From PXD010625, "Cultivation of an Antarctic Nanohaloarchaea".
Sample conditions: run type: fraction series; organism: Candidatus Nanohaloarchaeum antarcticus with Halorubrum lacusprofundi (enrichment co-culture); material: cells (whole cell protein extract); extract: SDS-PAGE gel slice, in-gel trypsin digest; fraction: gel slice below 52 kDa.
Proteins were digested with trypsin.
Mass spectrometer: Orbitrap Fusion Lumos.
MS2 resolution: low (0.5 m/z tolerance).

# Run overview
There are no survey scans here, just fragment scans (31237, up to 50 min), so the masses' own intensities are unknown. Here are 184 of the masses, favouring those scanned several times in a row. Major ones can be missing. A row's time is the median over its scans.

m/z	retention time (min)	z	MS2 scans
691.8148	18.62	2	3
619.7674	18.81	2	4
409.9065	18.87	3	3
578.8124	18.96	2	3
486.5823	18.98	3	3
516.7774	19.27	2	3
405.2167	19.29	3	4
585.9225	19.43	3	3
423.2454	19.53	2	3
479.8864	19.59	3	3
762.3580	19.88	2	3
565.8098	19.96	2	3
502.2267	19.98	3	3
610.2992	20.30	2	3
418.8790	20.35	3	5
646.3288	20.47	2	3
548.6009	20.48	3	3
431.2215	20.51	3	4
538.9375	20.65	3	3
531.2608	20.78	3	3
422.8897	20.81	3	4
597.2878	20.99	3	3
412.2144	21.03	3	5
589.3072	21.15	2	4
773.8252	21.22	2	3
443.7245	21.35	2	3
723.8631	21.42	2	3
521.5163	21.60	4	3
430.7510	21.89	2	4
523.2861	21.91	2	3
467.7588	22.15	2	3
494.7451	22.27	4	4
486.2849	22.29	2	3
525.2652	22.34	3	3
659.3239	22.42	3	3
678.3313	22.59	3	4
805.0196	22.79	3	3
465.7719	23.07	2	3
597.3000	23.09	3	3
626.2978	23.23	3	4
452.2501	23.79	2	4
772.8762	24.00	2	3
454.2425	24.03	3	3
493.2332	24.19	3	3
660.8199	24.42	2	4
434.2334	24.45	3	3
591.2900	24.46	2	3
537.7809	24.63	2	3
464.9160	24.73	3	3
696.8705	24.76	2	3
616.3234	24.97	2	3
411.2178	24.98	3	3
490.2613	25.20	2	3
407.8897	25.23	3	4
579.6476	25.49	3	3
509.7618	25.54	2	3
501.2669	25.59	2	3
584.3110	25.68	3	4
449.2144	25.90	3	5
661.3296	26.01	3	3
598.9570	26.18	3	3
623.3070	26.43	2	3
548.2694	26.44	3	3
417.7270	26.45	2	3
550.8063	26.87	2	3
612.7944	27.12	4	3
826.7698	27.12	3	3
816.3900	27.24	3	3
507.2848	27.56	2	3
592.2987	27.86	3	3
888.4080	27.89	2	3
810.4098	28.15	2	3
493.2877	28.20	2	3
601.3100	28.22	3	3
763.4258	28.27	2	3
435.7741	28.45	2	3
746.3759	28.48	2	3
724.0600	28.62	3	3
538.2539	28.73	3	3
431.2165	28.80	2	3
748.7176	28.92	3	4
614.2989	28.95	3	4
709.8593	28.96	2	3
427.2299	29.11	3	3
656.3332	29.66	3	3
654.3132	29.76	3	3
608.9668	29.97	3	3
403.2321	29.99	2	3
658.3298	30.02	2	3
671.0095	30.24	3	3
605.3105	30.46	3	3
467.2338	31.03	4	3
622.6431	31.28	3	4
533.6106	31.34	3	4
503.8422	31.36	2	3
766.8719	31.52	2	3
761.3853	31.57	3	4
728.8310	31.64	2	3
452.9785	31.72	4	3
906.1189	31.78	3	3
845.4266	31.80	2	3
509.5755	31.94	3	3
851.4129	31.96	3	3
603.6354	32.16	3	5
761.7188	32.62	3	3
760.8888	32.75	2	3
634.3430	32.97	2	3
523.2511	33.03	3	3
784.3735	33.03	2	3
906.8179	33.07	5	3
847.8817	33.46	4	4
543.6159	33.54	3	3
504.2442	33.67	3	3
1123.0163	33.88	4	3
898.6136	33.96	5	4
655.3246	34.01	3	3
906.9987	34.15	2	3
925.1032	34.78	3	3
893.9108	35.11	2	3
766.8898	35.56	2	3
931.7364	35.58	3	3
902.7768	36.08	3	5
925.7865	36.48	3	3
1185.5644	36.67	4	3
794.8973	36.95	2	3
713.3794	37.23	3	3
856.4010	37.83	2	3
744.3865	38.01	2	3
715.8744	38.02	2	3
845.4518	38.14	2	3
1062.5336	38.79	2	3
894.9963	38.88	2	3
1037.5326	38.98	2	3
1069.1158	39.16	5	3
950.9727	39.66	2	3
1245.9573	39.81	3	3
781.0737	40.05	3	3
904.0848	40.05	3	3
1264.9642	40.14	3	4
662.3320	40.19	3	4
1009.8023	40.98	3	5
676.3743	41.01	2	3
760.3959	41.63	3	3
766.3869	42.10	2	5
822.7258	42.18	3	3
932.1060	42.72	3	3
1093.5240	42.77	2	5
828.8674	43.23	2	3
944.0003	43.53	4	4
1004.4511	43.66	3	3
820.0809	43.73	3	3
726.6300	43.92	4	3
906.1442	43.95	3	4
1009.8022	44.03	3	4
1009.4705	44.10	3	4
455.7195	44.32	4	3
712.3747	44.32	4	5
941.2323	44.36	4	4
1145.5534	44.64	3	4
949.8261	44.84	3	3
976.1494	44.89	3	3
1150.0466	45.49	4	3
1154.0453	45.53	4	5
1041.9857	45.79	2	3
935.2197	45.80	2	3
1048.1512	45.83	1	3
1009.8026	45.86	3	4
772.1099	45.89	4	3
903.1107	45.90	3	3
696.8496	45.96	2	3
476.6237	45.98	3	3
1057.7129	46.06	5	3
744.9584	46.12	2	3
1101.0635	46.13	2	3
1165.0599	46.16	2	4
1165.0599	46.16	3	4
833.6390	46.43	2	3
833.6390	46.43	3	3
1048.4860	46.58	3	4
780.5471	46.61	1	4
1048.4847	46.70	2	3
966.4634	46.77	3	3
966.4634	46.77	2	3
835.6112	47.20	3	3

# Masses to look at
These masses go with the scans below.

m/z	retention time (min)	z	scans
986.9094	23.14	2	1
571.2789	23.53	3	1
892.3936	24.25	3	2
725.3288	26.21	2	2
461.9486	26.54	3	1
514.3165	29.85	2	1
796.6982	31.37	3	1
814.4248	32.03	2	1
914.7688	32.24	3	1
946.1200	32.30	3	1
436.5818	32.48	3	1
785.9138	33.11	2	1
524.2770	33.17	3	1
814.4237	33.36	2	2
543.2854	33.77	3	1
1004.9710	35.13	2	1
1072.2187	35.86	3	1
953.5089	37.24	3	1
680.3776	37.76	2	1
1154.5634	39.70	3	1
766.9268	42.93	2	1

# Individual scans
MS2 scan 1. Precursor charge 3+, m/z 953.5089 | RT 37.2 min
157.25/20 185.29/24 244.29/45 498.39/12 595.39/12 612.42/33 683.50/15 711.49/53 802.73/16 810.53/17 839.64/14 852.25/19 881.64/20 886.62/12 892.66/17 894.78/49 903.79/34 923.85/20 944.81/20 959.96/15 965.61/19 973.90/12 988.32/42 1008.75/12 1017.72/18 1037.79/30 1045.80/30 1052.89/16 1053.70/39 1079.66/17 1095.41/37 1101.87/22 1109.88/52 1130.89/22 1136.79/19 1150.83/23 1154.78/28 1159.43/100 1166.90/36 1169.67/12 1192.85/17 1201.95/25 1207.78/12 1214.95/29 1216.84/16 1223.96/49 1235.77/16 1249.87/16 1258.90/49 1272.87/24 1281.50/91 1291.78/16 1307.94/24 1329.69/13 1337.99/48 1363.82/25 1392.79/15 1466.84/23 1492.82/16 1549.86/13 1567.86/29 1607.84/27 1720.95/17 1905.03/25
Peaks accounted for: {"y2": 244.29, "y10": 1053.70, "y11": 1154.78, "y12": 1291.78, "y13": 1392.79, "y18++": 988.32, "y19++": 1045.80, "y20++": 1095.41, "y21++": 1130.89, "y22++": 1159.43, "y23++": 1223.96, "y24++": 1281.50, "y25++": 1337.99, "b2": 185.29, "b14": 1466.84, "b15": 1567.86, "b17++": 903.79, "b18": 1905.03, "b21++": 1109.88, "b23++": 1201.95, "b24++": 1258.90, "y11-H2O": 1136.79, "y23-H2O++": 1214.95, "b17-H2O++": 894.78, "b23-H2O++": 1192.85, "b24-H2O++": 1249.87, "a2": 157.25, "y8-H2O or b24+++": 839.64}
Sequences that fit:
* ALLDEGAVDDVRVITHTVPSELANVPK, almost certain, 99%

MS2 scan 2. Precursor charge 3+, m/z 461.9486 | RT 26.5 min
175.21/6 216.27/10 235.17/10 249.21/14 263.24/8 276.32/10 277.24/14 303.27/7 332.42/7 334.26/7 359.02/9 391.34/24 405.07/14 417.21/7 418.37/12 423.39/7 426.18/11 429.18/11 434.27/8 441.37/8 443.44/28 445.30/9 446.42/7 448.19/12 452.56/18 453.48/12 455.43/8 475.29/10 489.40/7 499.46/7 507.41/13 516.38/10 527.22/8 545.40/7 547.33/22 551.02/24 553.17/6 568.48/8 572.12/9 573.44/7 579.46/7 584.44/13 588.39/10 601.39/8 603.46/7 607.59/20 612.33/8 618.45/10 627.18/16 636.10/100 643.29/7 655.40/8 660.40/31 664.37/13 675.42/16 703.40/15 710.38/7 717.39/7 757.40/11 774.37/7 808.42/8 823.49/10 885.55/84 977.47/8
Peaks accounted for: {"y2": 303.27, "y3": 418.37, "y5": 618.45, "y6": 675.42, "y8": 885.55, "y8++": 443.44, "y9++": 507.41, "y10++": 551.02, "y11++": 607.59, "y12++": 636.10, "b5": 499.46, "y5-NH3": 601.39, "y8-H2O++": 434.27, "b6-NH3": 579.46}
Sequences that fit:
* LGLSKPLGSIDRK, almost certain, 99%

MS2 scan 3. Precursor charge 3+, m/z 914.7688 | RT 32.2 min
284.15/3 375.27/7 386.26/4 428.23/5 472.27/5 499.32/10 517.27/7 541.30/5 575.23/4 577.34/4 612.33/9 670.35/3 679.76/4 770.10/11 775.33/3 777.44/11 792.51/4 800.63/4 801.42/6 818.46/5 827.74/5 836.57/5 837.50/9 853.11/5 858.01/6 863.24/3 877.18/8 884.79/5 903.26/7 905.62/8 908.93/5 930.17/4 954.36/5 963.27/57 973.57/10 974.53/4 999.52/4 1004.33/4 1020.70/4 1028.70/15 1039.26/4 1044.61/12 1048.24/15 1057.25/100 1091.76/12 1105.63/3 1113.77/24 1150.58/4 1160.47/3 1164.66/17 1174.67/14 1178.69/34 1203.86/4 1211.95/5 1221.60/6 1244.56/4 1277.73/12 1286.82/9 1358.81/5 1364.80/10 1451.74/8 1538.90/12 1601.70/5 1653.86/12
Peaks accounted for: {"y3": 375.27, "y5": 577.34, "y7": 777.44, "y10": 1091.76, "y11": 1178.69, "y12": 1277.73, "y13": 1364.80, "y14": 1451.74, "y15": 1538.90, "y15++": 770.10, "y16": 1653.86, "y16++": 827.74, "y17++": 877.18, "y19++": 963.27, "y20++": 1028.70, "y21++": 1057.25, "y22++": 1113.77, "y25++": 1286.82, "b5": 517.27, "b8": 818.46, "y4-H2O": 472.27, "y21-H2O++": 1048.24, "b3-H2O": 284.15, "b5-H2O": 499.32, "b6-H2O": 612.33, "b7-NH3": 670.35, "b8-NH3": 801.42, "b10-NH3": 973.57}
Sequences that fit:
* LGMNTIGMGDVDSSSVSKGESLSDTVR, almost certain, 99%

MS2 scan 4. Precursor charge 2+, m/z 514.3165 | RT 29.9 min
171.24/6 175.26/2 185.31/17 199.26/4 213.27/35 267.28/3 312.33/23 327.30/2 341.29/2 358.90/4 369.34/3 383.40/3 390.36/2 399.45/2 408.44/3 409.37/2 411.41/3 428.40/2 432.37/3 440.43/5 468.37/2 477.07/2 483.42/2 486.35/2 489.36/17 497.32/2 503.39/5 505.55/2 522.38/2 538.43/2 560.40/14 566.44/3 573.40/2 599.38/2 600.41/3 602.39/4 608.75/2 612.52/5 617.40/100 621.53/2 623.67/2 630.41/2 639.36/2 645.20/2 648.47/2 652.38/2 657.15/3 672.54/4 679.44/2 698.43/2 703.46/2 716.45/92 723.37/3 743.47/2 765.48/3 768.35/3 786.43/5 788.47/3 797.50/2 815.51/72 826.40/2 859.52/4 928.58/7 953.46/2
Peaks accounted for: {"y4": 432.37, "y5": 489.36, "y6": 560.40, "y7": 617.40, "y8": 716.45, "y8++": 358.90, "y9": 815.51, "y9++": 408.44, "y10": 928.58, "b2": 213.27, "b3": 312.33, "b4": 411.41, "b5": 468.37, "y7-NH3": 600.41, "y8-H2O": 698.43, "a2": 185.31, "a4": 383.40, "a5": 440.43}
Sequences that fit:
* VLVVGAGSIGR, almost certain, 99%

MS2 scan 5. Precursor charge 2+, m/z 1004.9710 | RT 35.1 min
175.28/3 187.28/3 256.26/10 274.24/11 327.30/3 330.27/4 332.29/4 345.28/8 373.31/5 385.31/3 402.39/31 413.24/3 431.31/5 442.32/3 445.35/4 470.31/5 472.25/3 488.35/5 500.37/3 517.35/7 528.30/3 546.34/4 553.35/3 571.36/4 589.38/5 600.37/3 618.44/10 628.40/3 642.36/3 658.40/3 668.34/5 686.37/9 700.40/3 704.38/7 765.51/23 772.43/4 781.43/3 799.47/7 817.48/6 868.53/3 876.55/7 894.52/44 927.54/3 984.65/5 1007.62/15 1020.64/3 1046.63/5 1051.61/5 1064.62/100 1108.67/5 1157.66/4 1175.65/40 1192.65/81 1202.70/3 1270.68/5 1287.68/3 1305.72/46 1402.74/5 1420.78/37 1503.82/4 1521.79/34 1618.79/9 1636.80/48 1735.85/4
Peaks accounted for: {"y1": 175.28, "y3": 345.28, "y4": 402.39, "y5": 517.35, "y6": 618.44, "y7": 765.51, "y8": 894.52, "y9": 1007.62, "y10": 1064.62, "y11": 1192.65, "y12": 1305.72, "y13": 1420.78, "y14": 1521.79, "y15": 1636.80, "y16": 1735.85, "y16++": 868.53, "b3": 274.24, "b4": 373.31, "b5": 488.35, "b6": 589.38, "b7": 704.38, "b8": 817.48, "y3-H2O": 327.30, "y4-NH3": 385.31, "y5-NH3": 500.37, "y6-H2O": 600.37, "y8-H2O": 876.55, "y10-H2O": 1046.63, "y11-NH3": 1175.65, "y12-H2O": 1287.68, "y13-H2O": 1402.74, "y14-H2O": 1503.82, "y15-H2O": 1618.79, "b3-H2O": 256.26, "b5-H2O": 470.31, "b6-H2O": 571.36, "b7-H2O": 686.37, "b8-H2O": 799.47, "b9-H2O": 927.54, "b10-H2O": 984.65}
Sequences that fit:
* GTDVDTDIQGIEFTDGGLR, highly likely, 90%

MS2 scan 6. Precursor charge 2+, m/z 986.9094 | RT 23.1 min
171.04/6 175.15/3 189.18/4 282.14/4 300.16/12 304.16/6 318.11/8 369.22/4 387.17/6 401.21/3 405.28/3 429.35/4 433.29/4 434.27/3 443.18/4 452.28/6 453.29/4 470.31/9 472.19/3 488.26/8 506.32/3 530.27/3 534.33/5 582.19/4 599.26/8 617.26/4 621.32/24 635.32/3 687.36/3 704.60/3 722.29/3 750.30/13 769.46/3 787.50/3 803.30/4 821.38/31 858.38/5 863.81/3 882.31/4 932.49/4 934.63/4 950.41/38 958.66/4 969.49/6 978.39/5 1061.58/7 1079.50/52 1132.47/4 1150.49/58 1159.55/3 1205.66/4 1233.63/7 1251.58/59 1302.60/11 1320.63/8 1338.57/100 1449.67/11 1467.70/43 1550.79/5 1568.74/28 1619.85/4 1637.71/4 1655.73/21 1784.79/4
Peaks accounted for: {"y1": 175.15, "y2": 304.16, "y3": 433.29, "y4": 534.33, "y5": 621.32, "y6": 750.30, "y7": 821.38, "y8": 950.41, "y9": 1079.50, "y10": 1150.49, "y11": 1251.58, "y12": 1338.57, "y13": 1467.70, "y14": 1568.74, "y15": 1655.73, "y16": 1784.79, "b2": 189.18, "b3": 318.11, "b4": 405.28, "b5": 506.32, "b6": 635.32, "b7": 722.29, "y7-H2O": 803.30, "y8-H2O": 932.49, "y9-H2O": 1061.58, "y10-H2O": 1132.47, "y11-H2O": 1233.63, "y12-H2O": 1320.63, "y13-H2O": 1449.67, "y14-H2O": 1550.79, "y15-H2O": 1637.71, "b2-H2O": 171.04, "b3-H2O": 300.16, "b4-H2O": 387.17, "b5-H2O": 488.26, "b6-H2O": 617.26}
Sequences that fit:
* STESTESTAEEAESTEER, almost certain, 99%

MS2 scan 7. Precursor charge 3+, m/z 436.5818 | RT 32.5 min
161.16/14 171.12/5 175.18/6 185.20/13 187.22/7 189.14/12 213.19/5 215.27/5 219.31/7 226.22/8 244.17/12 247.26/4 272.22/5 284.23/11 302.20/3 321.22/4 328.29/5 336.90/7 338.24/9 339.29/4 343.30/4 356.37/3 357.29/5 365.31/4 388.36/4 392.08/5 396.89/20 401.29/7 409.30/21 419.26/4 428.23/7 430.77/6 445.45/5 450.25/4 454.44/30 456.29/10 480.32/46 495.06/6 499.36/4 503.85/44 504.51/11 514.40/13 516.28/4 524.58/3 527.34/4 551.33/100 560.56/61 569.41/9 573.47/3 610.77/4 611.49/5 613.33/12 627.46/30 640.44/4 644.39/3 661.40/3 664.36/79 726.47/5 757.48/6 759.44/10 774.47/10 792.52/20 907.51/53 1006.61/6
Peaks accounted for: {"y1": 175.18, "y2": 338.24, "y3": 409.30, "y4": 480.32, "y5": 551.33, "y6": 664.36, "y7": 792.52, "y7++": 396.89, "y8": 907.51, "y8++": 454.44, "y9": 1006.61, "y9++": 503.85, "y10++": 560.56, "b2": 189.14, "b3": 302.20, "b4": 401.29, "b5": 516.28, "b6": 644.39, "b7": 757.48, "b9++": 450.25, "y2-NH3": 321.22, "b2-H2O": 171.12, "b3-H2O": 284.23, "a2": 161.16}
Sequences that fit:
* STLVDKLAAAYR, almost certain, 99%

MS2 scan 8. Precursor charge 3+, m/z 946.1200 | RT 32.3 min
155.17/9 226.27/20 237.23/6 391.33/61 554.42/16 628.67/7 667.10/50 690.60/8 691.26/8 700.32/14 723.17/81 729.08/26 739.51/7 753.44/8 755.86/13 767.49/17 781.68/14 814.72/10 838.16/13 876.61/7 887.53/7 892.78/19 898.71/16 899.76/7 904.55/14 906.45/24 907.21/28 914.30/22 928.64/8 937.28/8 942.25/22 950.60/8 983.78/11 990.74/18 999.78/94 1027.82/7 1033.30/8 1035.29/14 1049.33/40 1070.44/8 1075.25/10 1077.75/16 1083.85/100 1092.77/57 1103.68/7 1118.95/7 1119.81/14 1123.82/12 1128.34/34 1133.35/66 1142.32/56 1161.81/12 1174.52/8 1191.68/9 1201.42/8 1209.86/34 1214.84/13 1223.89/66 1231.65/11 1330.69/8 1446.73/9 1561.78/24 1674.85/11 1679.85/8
Peaks accounted for: {"y2": 237.23, "y4": 391.33, "y5": 554.42, "y14++": 753.44, "b7": 767.49, "b8": 904.55, "b13": 1446.73, "b14": 1561.78, "b14++": 781.68, "b15": 1674.85, "b15++": 838.16, "b16++": 906.45, "b17++": 942.25, "b17+++": 628.67, "b18++": 999.78, "b19++": 1049.33, "b20++": 1092.77, "b20+++": 729.08, "b21++": 1142.32, "b22++": 1223.89, "b18-H2O++": 990.74, "b20-H2O++": 1083.85, "b21-H2O++": 1133.35, "b22-H2O++": 1214.84, "a7": 739.51, "a8": 876.61}
Sequences that fit:
* AEGIC(cam)HVHSALRDDLHADVSVYPGAF, almost certain, 99%

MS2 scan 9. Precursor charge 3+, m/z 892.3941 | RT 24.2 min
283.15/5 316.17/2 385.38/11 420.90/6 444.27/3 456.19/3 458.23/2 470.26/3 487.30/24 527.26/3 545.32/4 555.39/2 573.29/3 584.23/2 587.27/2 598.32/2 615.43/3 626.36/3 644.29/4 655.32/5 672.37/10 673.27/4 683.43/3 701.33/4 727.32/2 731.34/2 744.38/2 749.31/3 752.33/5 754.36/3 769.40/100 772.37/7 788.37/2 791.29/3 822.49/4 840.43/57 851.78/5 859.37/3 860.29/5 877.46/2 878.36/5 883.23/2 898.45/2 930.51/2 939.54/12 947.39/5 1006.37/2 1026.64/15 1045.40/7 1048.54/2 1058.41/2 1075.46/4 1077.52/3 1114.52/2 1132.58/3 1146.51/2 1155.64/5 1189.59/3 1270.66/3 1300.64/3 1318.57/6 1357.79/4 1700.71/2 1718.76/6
Peaks accounted for: {"y5": 487.30, "y6": 615.43, "y7": 672.37, "y8": 769.40, "y8++": 385.38, "y9": 840.43, "y9++": 420.90, "y10": 939.54, "y11": 1026.64, "y12": 1155.64, "y13": 1270.66, "y14": 1357.79, "b5": 444.27, "b6": 573.29, "b7": 644.29, "b8": 701.33, "b10": 859.37, "b12": 1045.40, "b13": 1132.58, "b14": 1189.59, "b15": 1318.57, "y7-NH3": 655.32, "y9-H2O": 822.49, "b7-H2O": 626.36, "b9-H2O": 754.36, "b11-H2O": 898.45, "b13-H2O": 1114.52, "b15-H2O": 1300.64, "b19-H2O": 1718.76, "a6": 545.32, "y7 isotope": 673.27}
Sequences that fit:
* VSAADEAGASGESGESDESVAPGQPAGSR, almost certain, 99%

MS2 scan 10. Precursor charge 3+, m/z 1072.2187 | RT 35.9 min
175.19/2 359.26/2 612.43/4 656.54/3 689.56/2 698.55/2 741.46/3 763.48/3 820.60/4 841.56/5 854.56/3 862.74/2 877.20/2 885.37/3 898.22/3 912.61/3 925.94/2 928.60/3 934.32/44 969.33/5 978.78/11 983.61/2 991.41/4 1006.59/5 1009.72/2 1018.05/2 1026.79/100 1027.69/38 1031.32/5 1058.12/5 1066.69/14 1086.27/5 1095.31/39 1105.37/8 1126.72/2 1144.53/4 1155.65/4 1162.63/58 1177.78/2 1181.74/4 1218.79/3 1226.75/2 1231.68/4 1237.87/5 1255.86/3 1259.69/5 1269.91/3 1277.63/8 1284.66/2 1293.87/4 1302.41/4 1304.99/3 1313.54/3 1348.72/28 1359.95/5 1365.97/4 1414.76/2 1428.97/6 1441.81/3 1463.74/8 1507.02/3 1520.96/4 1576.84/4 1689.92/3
Peaks accounted for: {"y1": 175.19, "y3": 359.26, "y7": 763.48, "y9": 1006.59, "y11": 1162.63, "y12": 1277.63, "y13": 1348.72, "y14": 1463.74, "y15": 1576.84, "y16": 1689.92, "y20++": 1095.31, "y23++": 1237.87, "y24++": 1302.41, "y25++": 1359.95, "b6": 612.43, "b7": 741.46, "b8": 854.56, "b11": 1155.65, "b12++": 656.54, "b17++": 934.32, "b21++": 1105.37, "b23++": 1226.75, "b29++": 1520.96, "y12-H2O": 1259.69, "b19-H2O++": 1018.05, "b19++ or b10": 1026.79, "precursor-H2O+++": 1066.69}
Sequences that fit:
* VAAVRDEIGDERTLLLDAN(deam)GVWGSSTEALR, almost certain, 99%

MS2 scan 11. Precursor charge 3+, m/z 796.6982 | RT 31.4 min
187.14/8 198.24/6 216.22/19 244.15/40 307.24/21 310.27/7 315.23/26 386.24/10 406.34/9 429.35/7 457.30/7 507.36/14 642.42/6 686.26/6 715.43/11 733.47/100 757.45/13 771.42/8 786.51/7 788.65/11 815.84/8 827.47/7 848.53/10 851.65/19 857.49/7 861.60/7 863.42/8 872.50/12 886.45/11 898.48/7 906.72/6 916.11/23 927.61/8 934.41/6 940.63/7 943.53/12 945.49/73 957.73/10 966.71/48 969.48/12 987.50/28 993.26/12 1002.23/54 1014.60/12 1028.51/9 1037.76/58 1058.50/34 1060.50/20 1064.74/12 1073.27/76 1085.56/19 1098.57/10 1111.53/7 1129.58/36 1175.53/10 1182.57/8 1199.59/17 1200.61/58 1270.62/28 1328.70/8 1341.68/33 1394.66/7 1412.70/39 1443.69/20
Peaks accounted for: {"y2": 307.24, "y3": 406.34, "y4": 507.36, "y6": 733.47, "y7": 848.53, "y8": 945.49, "y9": 1060.50, "y10": 1175.53, "y14++": 815.84, "y15++": 851.65, "y16++": 916.11, "y17++": 966.71, "y18++": 1002.23, "y19++": 1037.76, "y20++": 1073.27, "b2": 244.15, "b3": 315.23, "b4": 386.24, "b5": 457.30, "b13": 1328.70, "b14": 1443.69, "y6-H2O": 715.43, "y11-H2O": 1270.62, "y17-H2O++": 957.73, "y18-H2O++": 993.26, "y19-H2O++": 1028.51, "a2": 216.22, "a5": 429.35}
Sequences that fit:
* GWAAATEAARDLDDPDPETVC(cam)K, almost certain, 99%

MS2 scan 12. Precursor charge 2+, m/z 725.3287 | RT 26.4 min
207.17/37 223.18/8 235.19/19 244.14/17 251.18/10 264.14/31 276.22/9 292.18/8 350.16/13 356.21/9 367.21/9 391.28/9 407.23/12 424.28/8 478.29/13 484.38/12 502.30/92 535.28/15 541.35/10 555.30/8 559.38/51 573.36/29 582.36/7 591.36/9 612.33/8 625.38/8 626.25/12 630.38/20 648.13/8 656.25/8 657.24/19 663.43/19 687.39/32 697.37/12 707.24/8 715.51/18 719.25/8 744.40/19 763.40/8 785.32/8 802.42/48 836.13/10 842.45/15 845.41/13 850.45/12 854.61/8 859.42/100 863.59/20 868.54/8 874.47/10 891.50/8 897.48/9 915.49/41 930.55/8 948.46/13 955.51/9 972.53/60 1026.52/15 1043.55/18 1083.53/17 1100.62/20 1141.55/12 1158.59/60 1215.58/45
Peaks accounted for: none made
Sequences that fit: no confident match

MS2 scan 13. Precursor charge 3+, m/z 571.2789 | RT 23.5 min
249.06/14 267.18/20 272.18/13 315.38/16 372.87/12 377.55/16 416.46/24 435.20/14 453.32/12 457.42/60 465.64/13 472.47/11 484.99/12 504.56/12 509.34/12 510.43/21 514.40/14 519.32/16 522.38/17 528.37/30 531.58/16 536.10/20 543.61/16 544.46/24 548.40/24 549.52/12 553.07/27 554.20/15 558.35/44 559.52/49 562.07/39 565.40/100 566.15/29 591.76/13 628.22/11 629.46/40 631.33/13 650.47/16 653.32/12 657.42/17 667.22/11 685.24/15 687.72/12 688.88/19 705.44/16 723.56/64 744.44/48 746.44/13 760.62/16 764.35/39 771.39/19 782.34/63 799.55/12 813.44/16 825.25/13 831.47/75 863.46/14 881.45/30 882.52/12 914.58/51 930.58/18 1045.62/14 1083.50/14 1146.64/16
Peaks accounted for: {"y2": 272.18, "y4": 457.42, "y5": 558.35, "y6": 629.46, "y6++": 315.38, "y7": 744.44, "y7++": 372.87, "y8": 831.47, "y8++": 416.46, "y9": 930.58, "y10": 1045.62, "y11": 1146.64, "y14++": 723.56, "b2": 267.18, "b7": 782.34, "b8": 881.45, "b9++": 484.99, "b10": 1083.50, "b12++": 628.22, "b4-H2O": 435.20, "b7-H2O": 764.35, "b8-H2O": 863.46, "precursor-H2O+++": 565.40, "b8 isotope": 882.52}
Sequences that fit:
* EHADITDVSDATGKPR, almost certain, 99%

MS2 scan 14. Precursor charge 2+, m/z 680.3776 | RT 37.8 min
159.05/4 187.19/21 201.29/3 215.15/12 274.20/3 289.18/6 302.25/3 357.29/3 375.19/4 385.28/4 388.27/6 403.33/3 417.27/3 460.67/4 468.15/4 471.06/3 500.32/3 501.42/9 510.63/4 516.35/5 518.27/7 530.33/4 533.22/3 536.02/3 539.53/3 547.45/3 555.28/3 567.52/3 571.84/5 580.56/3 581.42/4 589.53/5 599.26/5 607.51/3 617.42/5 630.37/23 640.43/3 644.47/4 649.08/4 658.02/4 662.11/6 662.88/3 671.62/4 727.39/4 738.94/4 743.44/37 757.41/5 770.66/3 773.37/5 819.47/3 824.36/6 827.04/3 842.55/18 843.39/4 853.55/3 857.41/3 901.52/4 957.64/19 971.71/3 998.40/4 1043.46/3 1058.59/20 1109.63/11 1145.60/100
Peaks accounted for: {"y3": 289.18, "y4": 388.27, "y5": 501.42, "y6": 630.37, "y7": 743.44, "y8": 842.55, "y9": 957.64, "y10": 1058.59, "y11": 1145.60, "b2": 215.15, "b3": 302.25, "b4": 403.33, "b5": 518.27, "b6": 617.42, "b4-H2O": 385.28, "b5-H2O": 500.32, "b6-H2O": 599.26, "a2": 187.19, "a3": 274.20, "a4": 375.19, "y8 isotope": 843.39}
Sequences that fit:
* TLSTDVIELVGGR, almost certain, 99%

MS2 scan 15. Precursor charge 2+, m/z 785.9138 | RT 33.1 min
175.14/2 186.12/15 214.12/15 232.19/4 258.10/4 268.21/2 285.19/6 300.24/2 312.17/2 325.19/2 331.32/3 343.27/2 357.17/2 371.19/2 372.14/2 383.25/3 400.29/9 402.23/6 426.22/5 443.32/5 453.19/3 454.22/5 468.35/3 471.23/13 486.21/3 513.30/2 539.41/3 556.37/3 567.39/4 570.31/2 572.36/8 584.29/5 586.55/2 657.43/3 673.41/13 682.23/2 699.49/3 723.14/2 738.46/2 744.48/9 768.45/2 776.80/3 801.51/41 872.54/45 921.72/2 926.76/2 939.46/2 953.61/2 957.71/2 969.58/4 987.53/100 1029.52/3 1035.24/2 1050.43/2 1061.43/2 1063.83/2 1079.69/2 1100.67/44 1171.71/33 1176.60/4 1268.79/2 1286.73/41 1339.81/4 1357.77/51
Peaks accounted for: {"y1": 175.14, "y2": 232.19, "y3": 331.32, "y4": 402.23, "y6": 572.36, "y7": 673.41, "y8": 744.48, "y9": 801.51, "y10": 872.54, "y11": 987.53, "y12": 1100.67, "y13": 1171.71, "y13++": 586.55, "y14": 1286.73, "y15": 1357.77, "b2": 214.12, "b3": 285.19, "b4": 400.29, "b5": 471.23, "b6": 584.29, "b7": 699.49, "y11-H2O": 969.58, "y14-H2O": 1268.79, "b3-NH3": 268.21, "b4-NH3": 383.25, "b5-H2O": 453.19, "b5-NH3": 454.22, "b6-NH3": 567.39, "a2": 186.12, "a5": 443.32, "a6": 556.37}
Sequences that fit:
* NVADAIDAGATGLAVGR, almost certain, 99%

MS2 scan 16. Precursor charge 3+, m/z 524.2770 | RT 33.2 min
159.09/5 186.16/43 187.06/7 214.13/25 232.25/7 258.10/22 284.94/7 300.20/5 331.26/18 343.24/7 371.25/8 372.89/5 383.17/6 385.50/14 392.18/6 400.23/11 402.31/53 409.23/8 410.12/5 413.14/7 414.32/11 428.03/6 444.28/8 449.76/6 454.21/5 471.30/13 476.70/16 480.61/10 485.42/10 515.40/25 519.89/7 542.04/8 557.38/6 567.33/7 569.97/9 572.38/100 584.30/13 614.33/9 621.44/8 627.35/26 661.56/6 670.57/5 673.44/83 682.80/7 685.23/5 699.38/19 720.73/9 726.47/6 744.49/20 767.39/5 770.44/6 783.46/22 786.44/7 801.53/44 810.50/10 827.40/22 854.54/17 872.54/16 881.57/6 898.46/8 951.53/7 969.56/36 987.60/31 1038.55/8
Same neutral mass as scan 15, at another charge and at about the same time. The peaks in common include scan 15's y3, y4, y6, y7, y8, y9, y10 and y11.
Peaks accounted for: {"y2": 232.25, "y3": 331.26, "y4": 402.31, "y5": 515.40, "y6": 572.38, "y7": 673.44, "y8": 744.49, "y8++": 372.89, "y9": 801.53, "y10": 872.54, "y11": 987.60, "b2": 214.13, "b4": 400.23, "b5": 471.30, "b6": 584.30, "b7": 699.38, "b8": 770.44, "b9": 827.40, "b9++": 414.32, "b10": 898.46, "b10++": 449.76, "y8-H2O": 726.47, "y9-H2O": 783.46, "y10-H2O": 854.54, "y11-H2O++": 485.42, "y12-H2O++": 542.04, "b4-NH3": 383.17, "b5-NH3": 454.21, "b6-NH3": 567.33, "b12-H2O": 1038.55, "b12-H2O++": 519.89, "b15-H2O++": 661.56, "a2": 186.16}
Sequences that fit:
* NVADAIDAGATGLAVGR, almost certain, 99%

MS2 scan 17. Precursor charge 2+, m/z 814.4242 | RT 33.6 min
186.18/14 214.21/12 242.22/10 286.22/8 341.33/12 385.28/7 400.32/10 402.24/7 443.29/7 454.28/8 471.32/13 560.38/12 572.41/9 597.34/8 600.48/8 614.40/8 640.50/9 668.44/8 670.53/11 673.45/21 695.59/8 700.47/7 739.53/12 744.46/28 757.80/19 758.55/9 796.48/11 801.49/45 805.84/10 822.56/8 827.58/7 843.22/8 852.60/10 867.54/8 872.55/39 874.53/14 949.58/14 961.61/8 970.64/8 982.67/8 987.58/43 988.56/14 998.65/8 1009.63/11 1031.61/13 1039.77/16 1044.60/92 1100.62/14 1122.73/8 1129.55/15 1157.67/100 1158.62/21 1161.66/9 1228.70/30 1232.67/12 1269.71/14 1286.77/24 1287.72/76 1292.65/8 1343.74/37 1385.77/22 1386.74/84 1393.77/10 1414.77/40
Compared with scan 15, the neutral mass is about 57.02 Da heavier. Shared peaks include scan 15's b4, b5, y4, y6, y7, y8, y9 and y10. Moved by the same mass: scan 15's y11 to 1044.60, y12 to 1157.67, y13 to 1228.70, y14 to 1343.74, y15 to 1414.77.
Peaks accounted for: {"y4": 402.24, "y6": 572.41, "y7": 673.45, "y8": 744.46, "y9": 801.49, "y10": 872.55, "y11": 1044.60, "y12": 1157.67, "y13": 1228.70, "y14": 1343.74, "y15": 1414.77, "b2": 214.21, "b4": 400.32, "b5": 471.32, "b8": 827.58, "y4-NH3": 385.28, "b5-NH3": 454.28, "b9-NH3": 867.54, "a2": 186.18, "a5": 443.29, "a14": 1269.71, "y12 isotope": 1158.62}
Sequences that fit:
* NVADAID(cam)AGATGLAVGR, more likely than not, 70%
* none of these, less likely, 30%

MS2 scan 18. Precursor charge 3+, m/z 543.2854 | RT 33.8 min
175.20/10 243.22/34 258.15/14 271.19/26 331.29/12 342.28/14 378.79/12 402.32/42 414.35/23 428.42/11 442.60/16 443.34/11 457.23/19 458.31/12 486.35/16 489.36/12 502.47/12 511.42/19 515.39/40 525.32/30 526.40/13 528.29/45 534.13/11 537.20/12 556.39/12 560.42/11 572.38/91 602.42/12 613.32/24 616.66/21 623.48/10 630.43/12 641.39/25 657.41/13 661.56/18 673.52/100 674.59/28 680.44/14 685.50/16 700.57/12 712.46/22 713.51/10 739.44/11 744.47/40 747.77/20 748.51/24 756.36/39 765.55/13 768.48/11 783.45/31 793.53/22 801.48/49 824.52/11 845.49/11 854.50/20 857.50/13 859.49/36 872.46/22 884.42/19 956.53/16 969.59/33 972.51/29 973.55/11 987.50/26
Against scan 15, the neutral mass is about 57.02 Da heavier. The peaks in common include that scan's y3, y4, y6, y7, y8, y9, y10 and y11. Moved by the same mass: scan 15's b2 to 271.19, b3 to 342.28, b4 to 457.23, b5 to 528.29, b6 to 641.39.
Peaks accounted for: {"y1": 175.20, "y3": 331.29, "y4": 402.32, "y5": 515.39, "y6": 572.38, "y7": 673.52, "y8": 744.47, "y9": 801.48, "y10": 872.46, "y11": 987.50, "b2": 271.19, "b3": 342.28, "b4": 457.23, "b5": 528.29, "b6": 641.39, "b7": 756.36, "b8++": 414.35, "b9": 884.42, "a2": 243.22, "y7 isotope": 674.59}
Sequences that fit:
* (cam)-NVADAIDAGATGLAVGR, more likely than not, 65%
* none of these, less likely, 35%

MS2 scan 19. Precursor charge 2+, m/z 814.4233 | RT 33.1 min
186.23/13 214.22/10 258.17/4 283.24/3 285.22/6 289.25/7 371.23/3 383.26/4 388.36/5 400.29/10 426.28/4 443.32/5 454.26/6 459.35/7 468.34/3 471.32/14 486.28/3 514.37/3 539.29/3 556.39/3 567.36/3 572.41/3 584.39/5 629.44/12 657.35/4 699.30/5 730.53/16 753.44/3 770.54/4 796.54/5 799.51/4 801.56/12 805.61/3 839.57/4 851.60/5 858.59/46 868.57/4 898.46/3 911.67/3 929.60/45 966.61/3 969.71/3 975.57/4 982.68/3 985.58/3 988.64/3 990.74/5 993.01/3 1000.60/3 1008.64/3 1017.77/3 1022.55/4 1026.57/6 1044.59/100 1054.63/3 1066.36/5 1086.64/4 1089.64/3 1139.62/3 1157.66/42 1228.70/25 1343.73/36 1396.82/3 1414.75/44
Peaks accounted for: none made
Sequences that fit: unknown

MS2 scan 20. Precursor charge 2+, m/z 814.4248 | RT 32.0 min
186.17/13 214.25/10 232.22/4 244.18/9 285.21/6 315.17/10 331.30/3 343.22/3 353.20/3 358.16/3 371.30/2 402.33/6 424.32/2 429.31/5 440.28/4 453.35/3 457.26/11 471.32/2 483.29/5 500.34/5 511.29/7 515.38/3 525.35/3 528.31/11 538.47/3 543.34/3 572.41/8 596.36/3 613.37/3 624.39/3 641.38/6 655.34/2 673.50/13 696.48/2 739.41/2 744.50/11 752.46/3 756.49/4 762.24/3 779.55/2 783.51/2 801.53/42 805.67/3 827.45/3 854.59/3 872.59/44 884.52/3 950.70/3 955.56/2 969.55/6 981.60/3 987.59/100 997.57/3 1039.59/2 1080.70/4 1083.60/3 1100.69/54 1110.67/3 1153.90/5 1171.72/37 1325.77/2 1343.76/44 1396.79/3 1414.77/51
Relative to scan 15, the neutral mass is about 57.02 Da heavier. Shared peaks include that scan's y6, y7, y8, y9, y10, y11, y12 and y13. Shifted by that mass: scan 15's b4 to 457.26, b5 to 528.31, b6 to 641.38, b7 to 756.49, y14 to 1343.76.
Peaks accounted for: {"y2": 232.22, "y3": 331.30, "y4": 402.33, "y5": 515.38, "y6": 572.41, "y7": 673.50, "y8": 744.50, "y9": 801.53, "y10": 872.59, "y11": 987.59, "y12": 1100.69, "y13": 1171.72, "y14": 1343.76, "y15": 1414.77, "b2": 214.25, "b3": 285.21, "b4": 457.26, "b5": 528.31, "b6": 641.38, "b7": 756.49, "b8": 827.45, "b9": 884.52, "b10": 955.56, "y9-H2O": 783.51, "y10-H2O": 854.59, "y11-H2O": 969.55, "y12-NH3": 1083.60, "y14-H2O": 1325.77, "b4-NH3": 440.28, "b5-NH3": 511.29, "b6-NH3": 624.39, "b7-NH3": 739.41, "b11-NH3": 1039.59, "a2": 186.17, "a4": 429.31, "a5": 500.34, "a6": 613.37, "precursor-H2O++": 805.67}
Sequences that fit:
* NVAD(cam)AIDAGATGLAVGR, highly likely, 90%

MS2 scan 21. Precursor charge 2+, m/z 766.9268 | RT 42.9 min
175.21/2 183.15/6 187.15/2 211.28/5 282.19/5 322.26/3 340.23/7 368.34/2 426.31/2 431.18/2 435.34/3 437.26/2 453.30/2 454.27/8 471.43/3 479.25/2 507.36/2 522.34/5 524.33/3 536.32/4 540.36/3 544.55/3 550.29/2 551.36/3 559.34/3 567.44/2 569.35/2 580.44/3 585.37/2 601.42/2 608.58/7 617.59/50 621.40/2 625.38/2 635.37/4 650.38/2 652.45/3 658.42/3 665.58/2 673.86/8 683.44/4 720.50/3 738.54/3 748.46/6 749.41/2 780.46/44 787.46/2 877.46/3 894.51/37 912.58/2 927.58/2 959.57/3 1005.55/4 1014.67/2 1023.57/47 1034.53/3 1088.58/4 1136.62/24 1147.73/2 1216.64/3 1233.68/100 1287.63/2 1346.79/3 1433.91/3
Peaks accounted for: {"y1": 175.21, "y2": 322.26, "y3": 435.34, "y4": 536.32, "y5": 683.44, "y6": 780.46, "y7": 894.51, "y8": 1023.57, "y9": 1136.62, "y10": 1233.68, "y10++": 617.59, "y11": 1346.79, "y11++": 673.86, "y12": 1433.91, "b2": 187.15, "y7-NH3": 877.46, "y8-H2O": 1005.55, "y10-NH3": 1216.64, "b3-H2O": 282.19, "b6-H2O": 621.40}
Sequences that fit:
* VSLPLENPFTIFR, almost certain, 99%

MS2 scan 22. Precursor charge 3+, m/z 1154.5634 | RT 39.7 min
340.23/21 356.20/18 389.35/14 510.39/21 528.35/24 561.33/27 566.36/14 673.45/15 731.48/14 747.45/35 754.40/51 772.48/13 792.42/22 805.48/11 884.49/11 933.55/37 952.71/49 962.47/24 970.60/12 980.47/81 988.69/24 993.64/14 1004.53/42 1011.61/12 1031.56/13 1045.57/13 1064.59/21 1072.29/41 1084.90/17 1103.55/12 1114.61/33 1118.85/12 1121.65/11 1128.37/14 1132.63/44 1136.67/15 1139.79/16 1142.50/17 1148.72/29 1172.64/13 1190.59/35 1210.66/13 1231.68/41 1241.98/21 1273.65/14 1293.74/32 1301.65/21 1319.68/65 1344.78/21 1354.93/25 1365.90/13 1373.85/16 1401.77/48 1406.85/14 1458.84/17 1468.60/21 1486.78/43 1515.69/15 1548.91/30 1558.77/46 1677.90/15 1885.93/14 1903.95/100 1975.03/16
Peaks accounted for: {"y4": 389.35, "y6": 561.33, "y7": 747.45, "y8": 933.55, "y9": 1004.53, "y10": 1132.63, "y11": 1231.68, "y12": 1344.78, "y13": 1401.77, "y14": 1548.91, "y15": 1677.90, "y17": 1903.95, "y17++": 952.71, "y18": 1975.03, "y20++": 1072.29, "y21++": 1136.67, "y23++": 1241.98, "y25++": 1354.93, "b7": 528.35, "b9": 754.40, "b11": 980.47, "b13": 1190.59, "b14": 1319.68, "b17": 1558.77, "y10-H2O": 1114.61, "y27-H2O++": 1458.84, "b11-H2O": 962.47, "b13-H2O": 1172.64, "b14-H2O": 1301.65, "y17-H2O or a20": 1885.93, "precursor-H2O+++": 1148.72}
Sequences that fit:
* TPGGGSAPEPEPIEPAAPEEFGLVQAWWGDGKGK, almost certain, 99%

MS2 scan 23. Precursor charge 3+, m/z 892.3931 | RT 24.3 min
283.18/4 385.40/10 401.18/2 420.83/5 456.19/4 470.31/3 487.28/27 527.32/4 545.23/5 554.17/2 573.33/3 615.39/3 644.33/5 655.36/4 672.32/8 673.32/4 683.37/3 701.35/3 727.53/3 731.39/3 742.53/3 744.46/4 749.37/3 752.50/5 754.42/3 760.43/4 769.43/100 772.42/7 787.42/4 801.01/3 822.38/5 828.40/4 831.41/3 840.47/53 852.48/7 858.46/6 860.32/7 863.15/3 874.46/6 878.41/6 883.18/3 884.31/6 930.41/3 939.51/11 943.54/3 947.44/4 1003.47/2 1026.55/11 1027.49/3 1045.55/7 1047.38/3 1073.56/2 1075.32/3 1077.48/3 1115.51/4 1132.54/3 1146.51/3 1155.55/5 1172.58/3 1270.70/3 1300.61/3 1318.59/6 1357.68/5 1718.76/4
Same precursor as scan 9 and at about the same time. The peaks in common include scan 9's y8++, y9, y9++, y10, y11, y12, y13 and y14.
Peaks accounted for: {"y5": 487.28, "y6": 615.39, "y7": 672.32, "y8": 769.43, "y8++": 385.40, "y9": 840.47, "y9++": 420.83, "y10": 939.51, "y11": 1026.55, "y12": 1155.55, "y13": 1270.70, "y14": 1357.68, "b6": 573.33, "b7": 644.33, "b8": 701.35, "b12": 1045.55, "b13": 1132.54, "b15": 1318.59, "y7-NH3": 655.36, "y9-H2O": 822.38, "b8-H2O": 683.37, "b9-H2O": 754.42, "b15-H2O": 1300.61, "b19-H2O": 1718.76, "a10": 831.41}
Sequences that fit:
* VSAADEAGASGESGESDESVAPGQPAGSR, almost certain, 99%

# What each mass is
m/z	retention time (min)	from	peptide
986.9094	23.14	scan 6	STESTESTAEEAESTEER
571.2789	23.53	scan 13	EHADITDVSDATGKPR
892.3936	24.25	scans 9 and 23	VSAADEAGASGESGESDESVAPGQPAGSR
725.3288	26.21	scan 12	not assigned
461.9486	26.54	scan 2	LGLSKPLGSIDRK
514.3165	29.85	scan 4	VLVVGAGSIGR
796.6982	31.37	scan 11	GWAAATEAARDLDDPDPETVC(cam)K
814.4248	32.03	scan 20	NVAD(cam)AIDAGATGLAVGR
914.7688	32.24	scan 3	LGMNTIGMGDVDSSSVSKGESLSDTVR
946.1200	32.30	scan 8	AEGIC(cam)HVHSALRDDLHADVSVYPGAF
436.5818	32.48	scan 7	STLVDKLAAAYR
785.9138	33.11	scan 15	NVADAIDAGATGLAVGR
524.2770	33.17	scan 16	NVADAIDAGATGLAVGR
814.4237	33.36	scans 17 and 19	NVADAID(cam)AGATGLAVGR (uncertain)
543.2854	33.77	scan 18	(cam)-NVADAIDAGATGLAVGR (uncertain)
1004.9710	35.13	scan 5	GTDVDTDIQGIEFTDGGLR
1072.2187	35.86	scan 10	VAAVRDEIGDERTLLLDAN(deam)GVWGSSTEALR
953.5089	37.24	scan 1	ALLDEGAVDDVRVITHTVPSELANVPK
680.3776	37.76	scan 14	TLSTDVIELVGGR
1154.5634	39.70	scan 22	TPGGGSAPEPEPIEPAAPEEFGLVQAWWGDGKGK
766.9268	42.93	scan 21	VSLPLENPFTIFR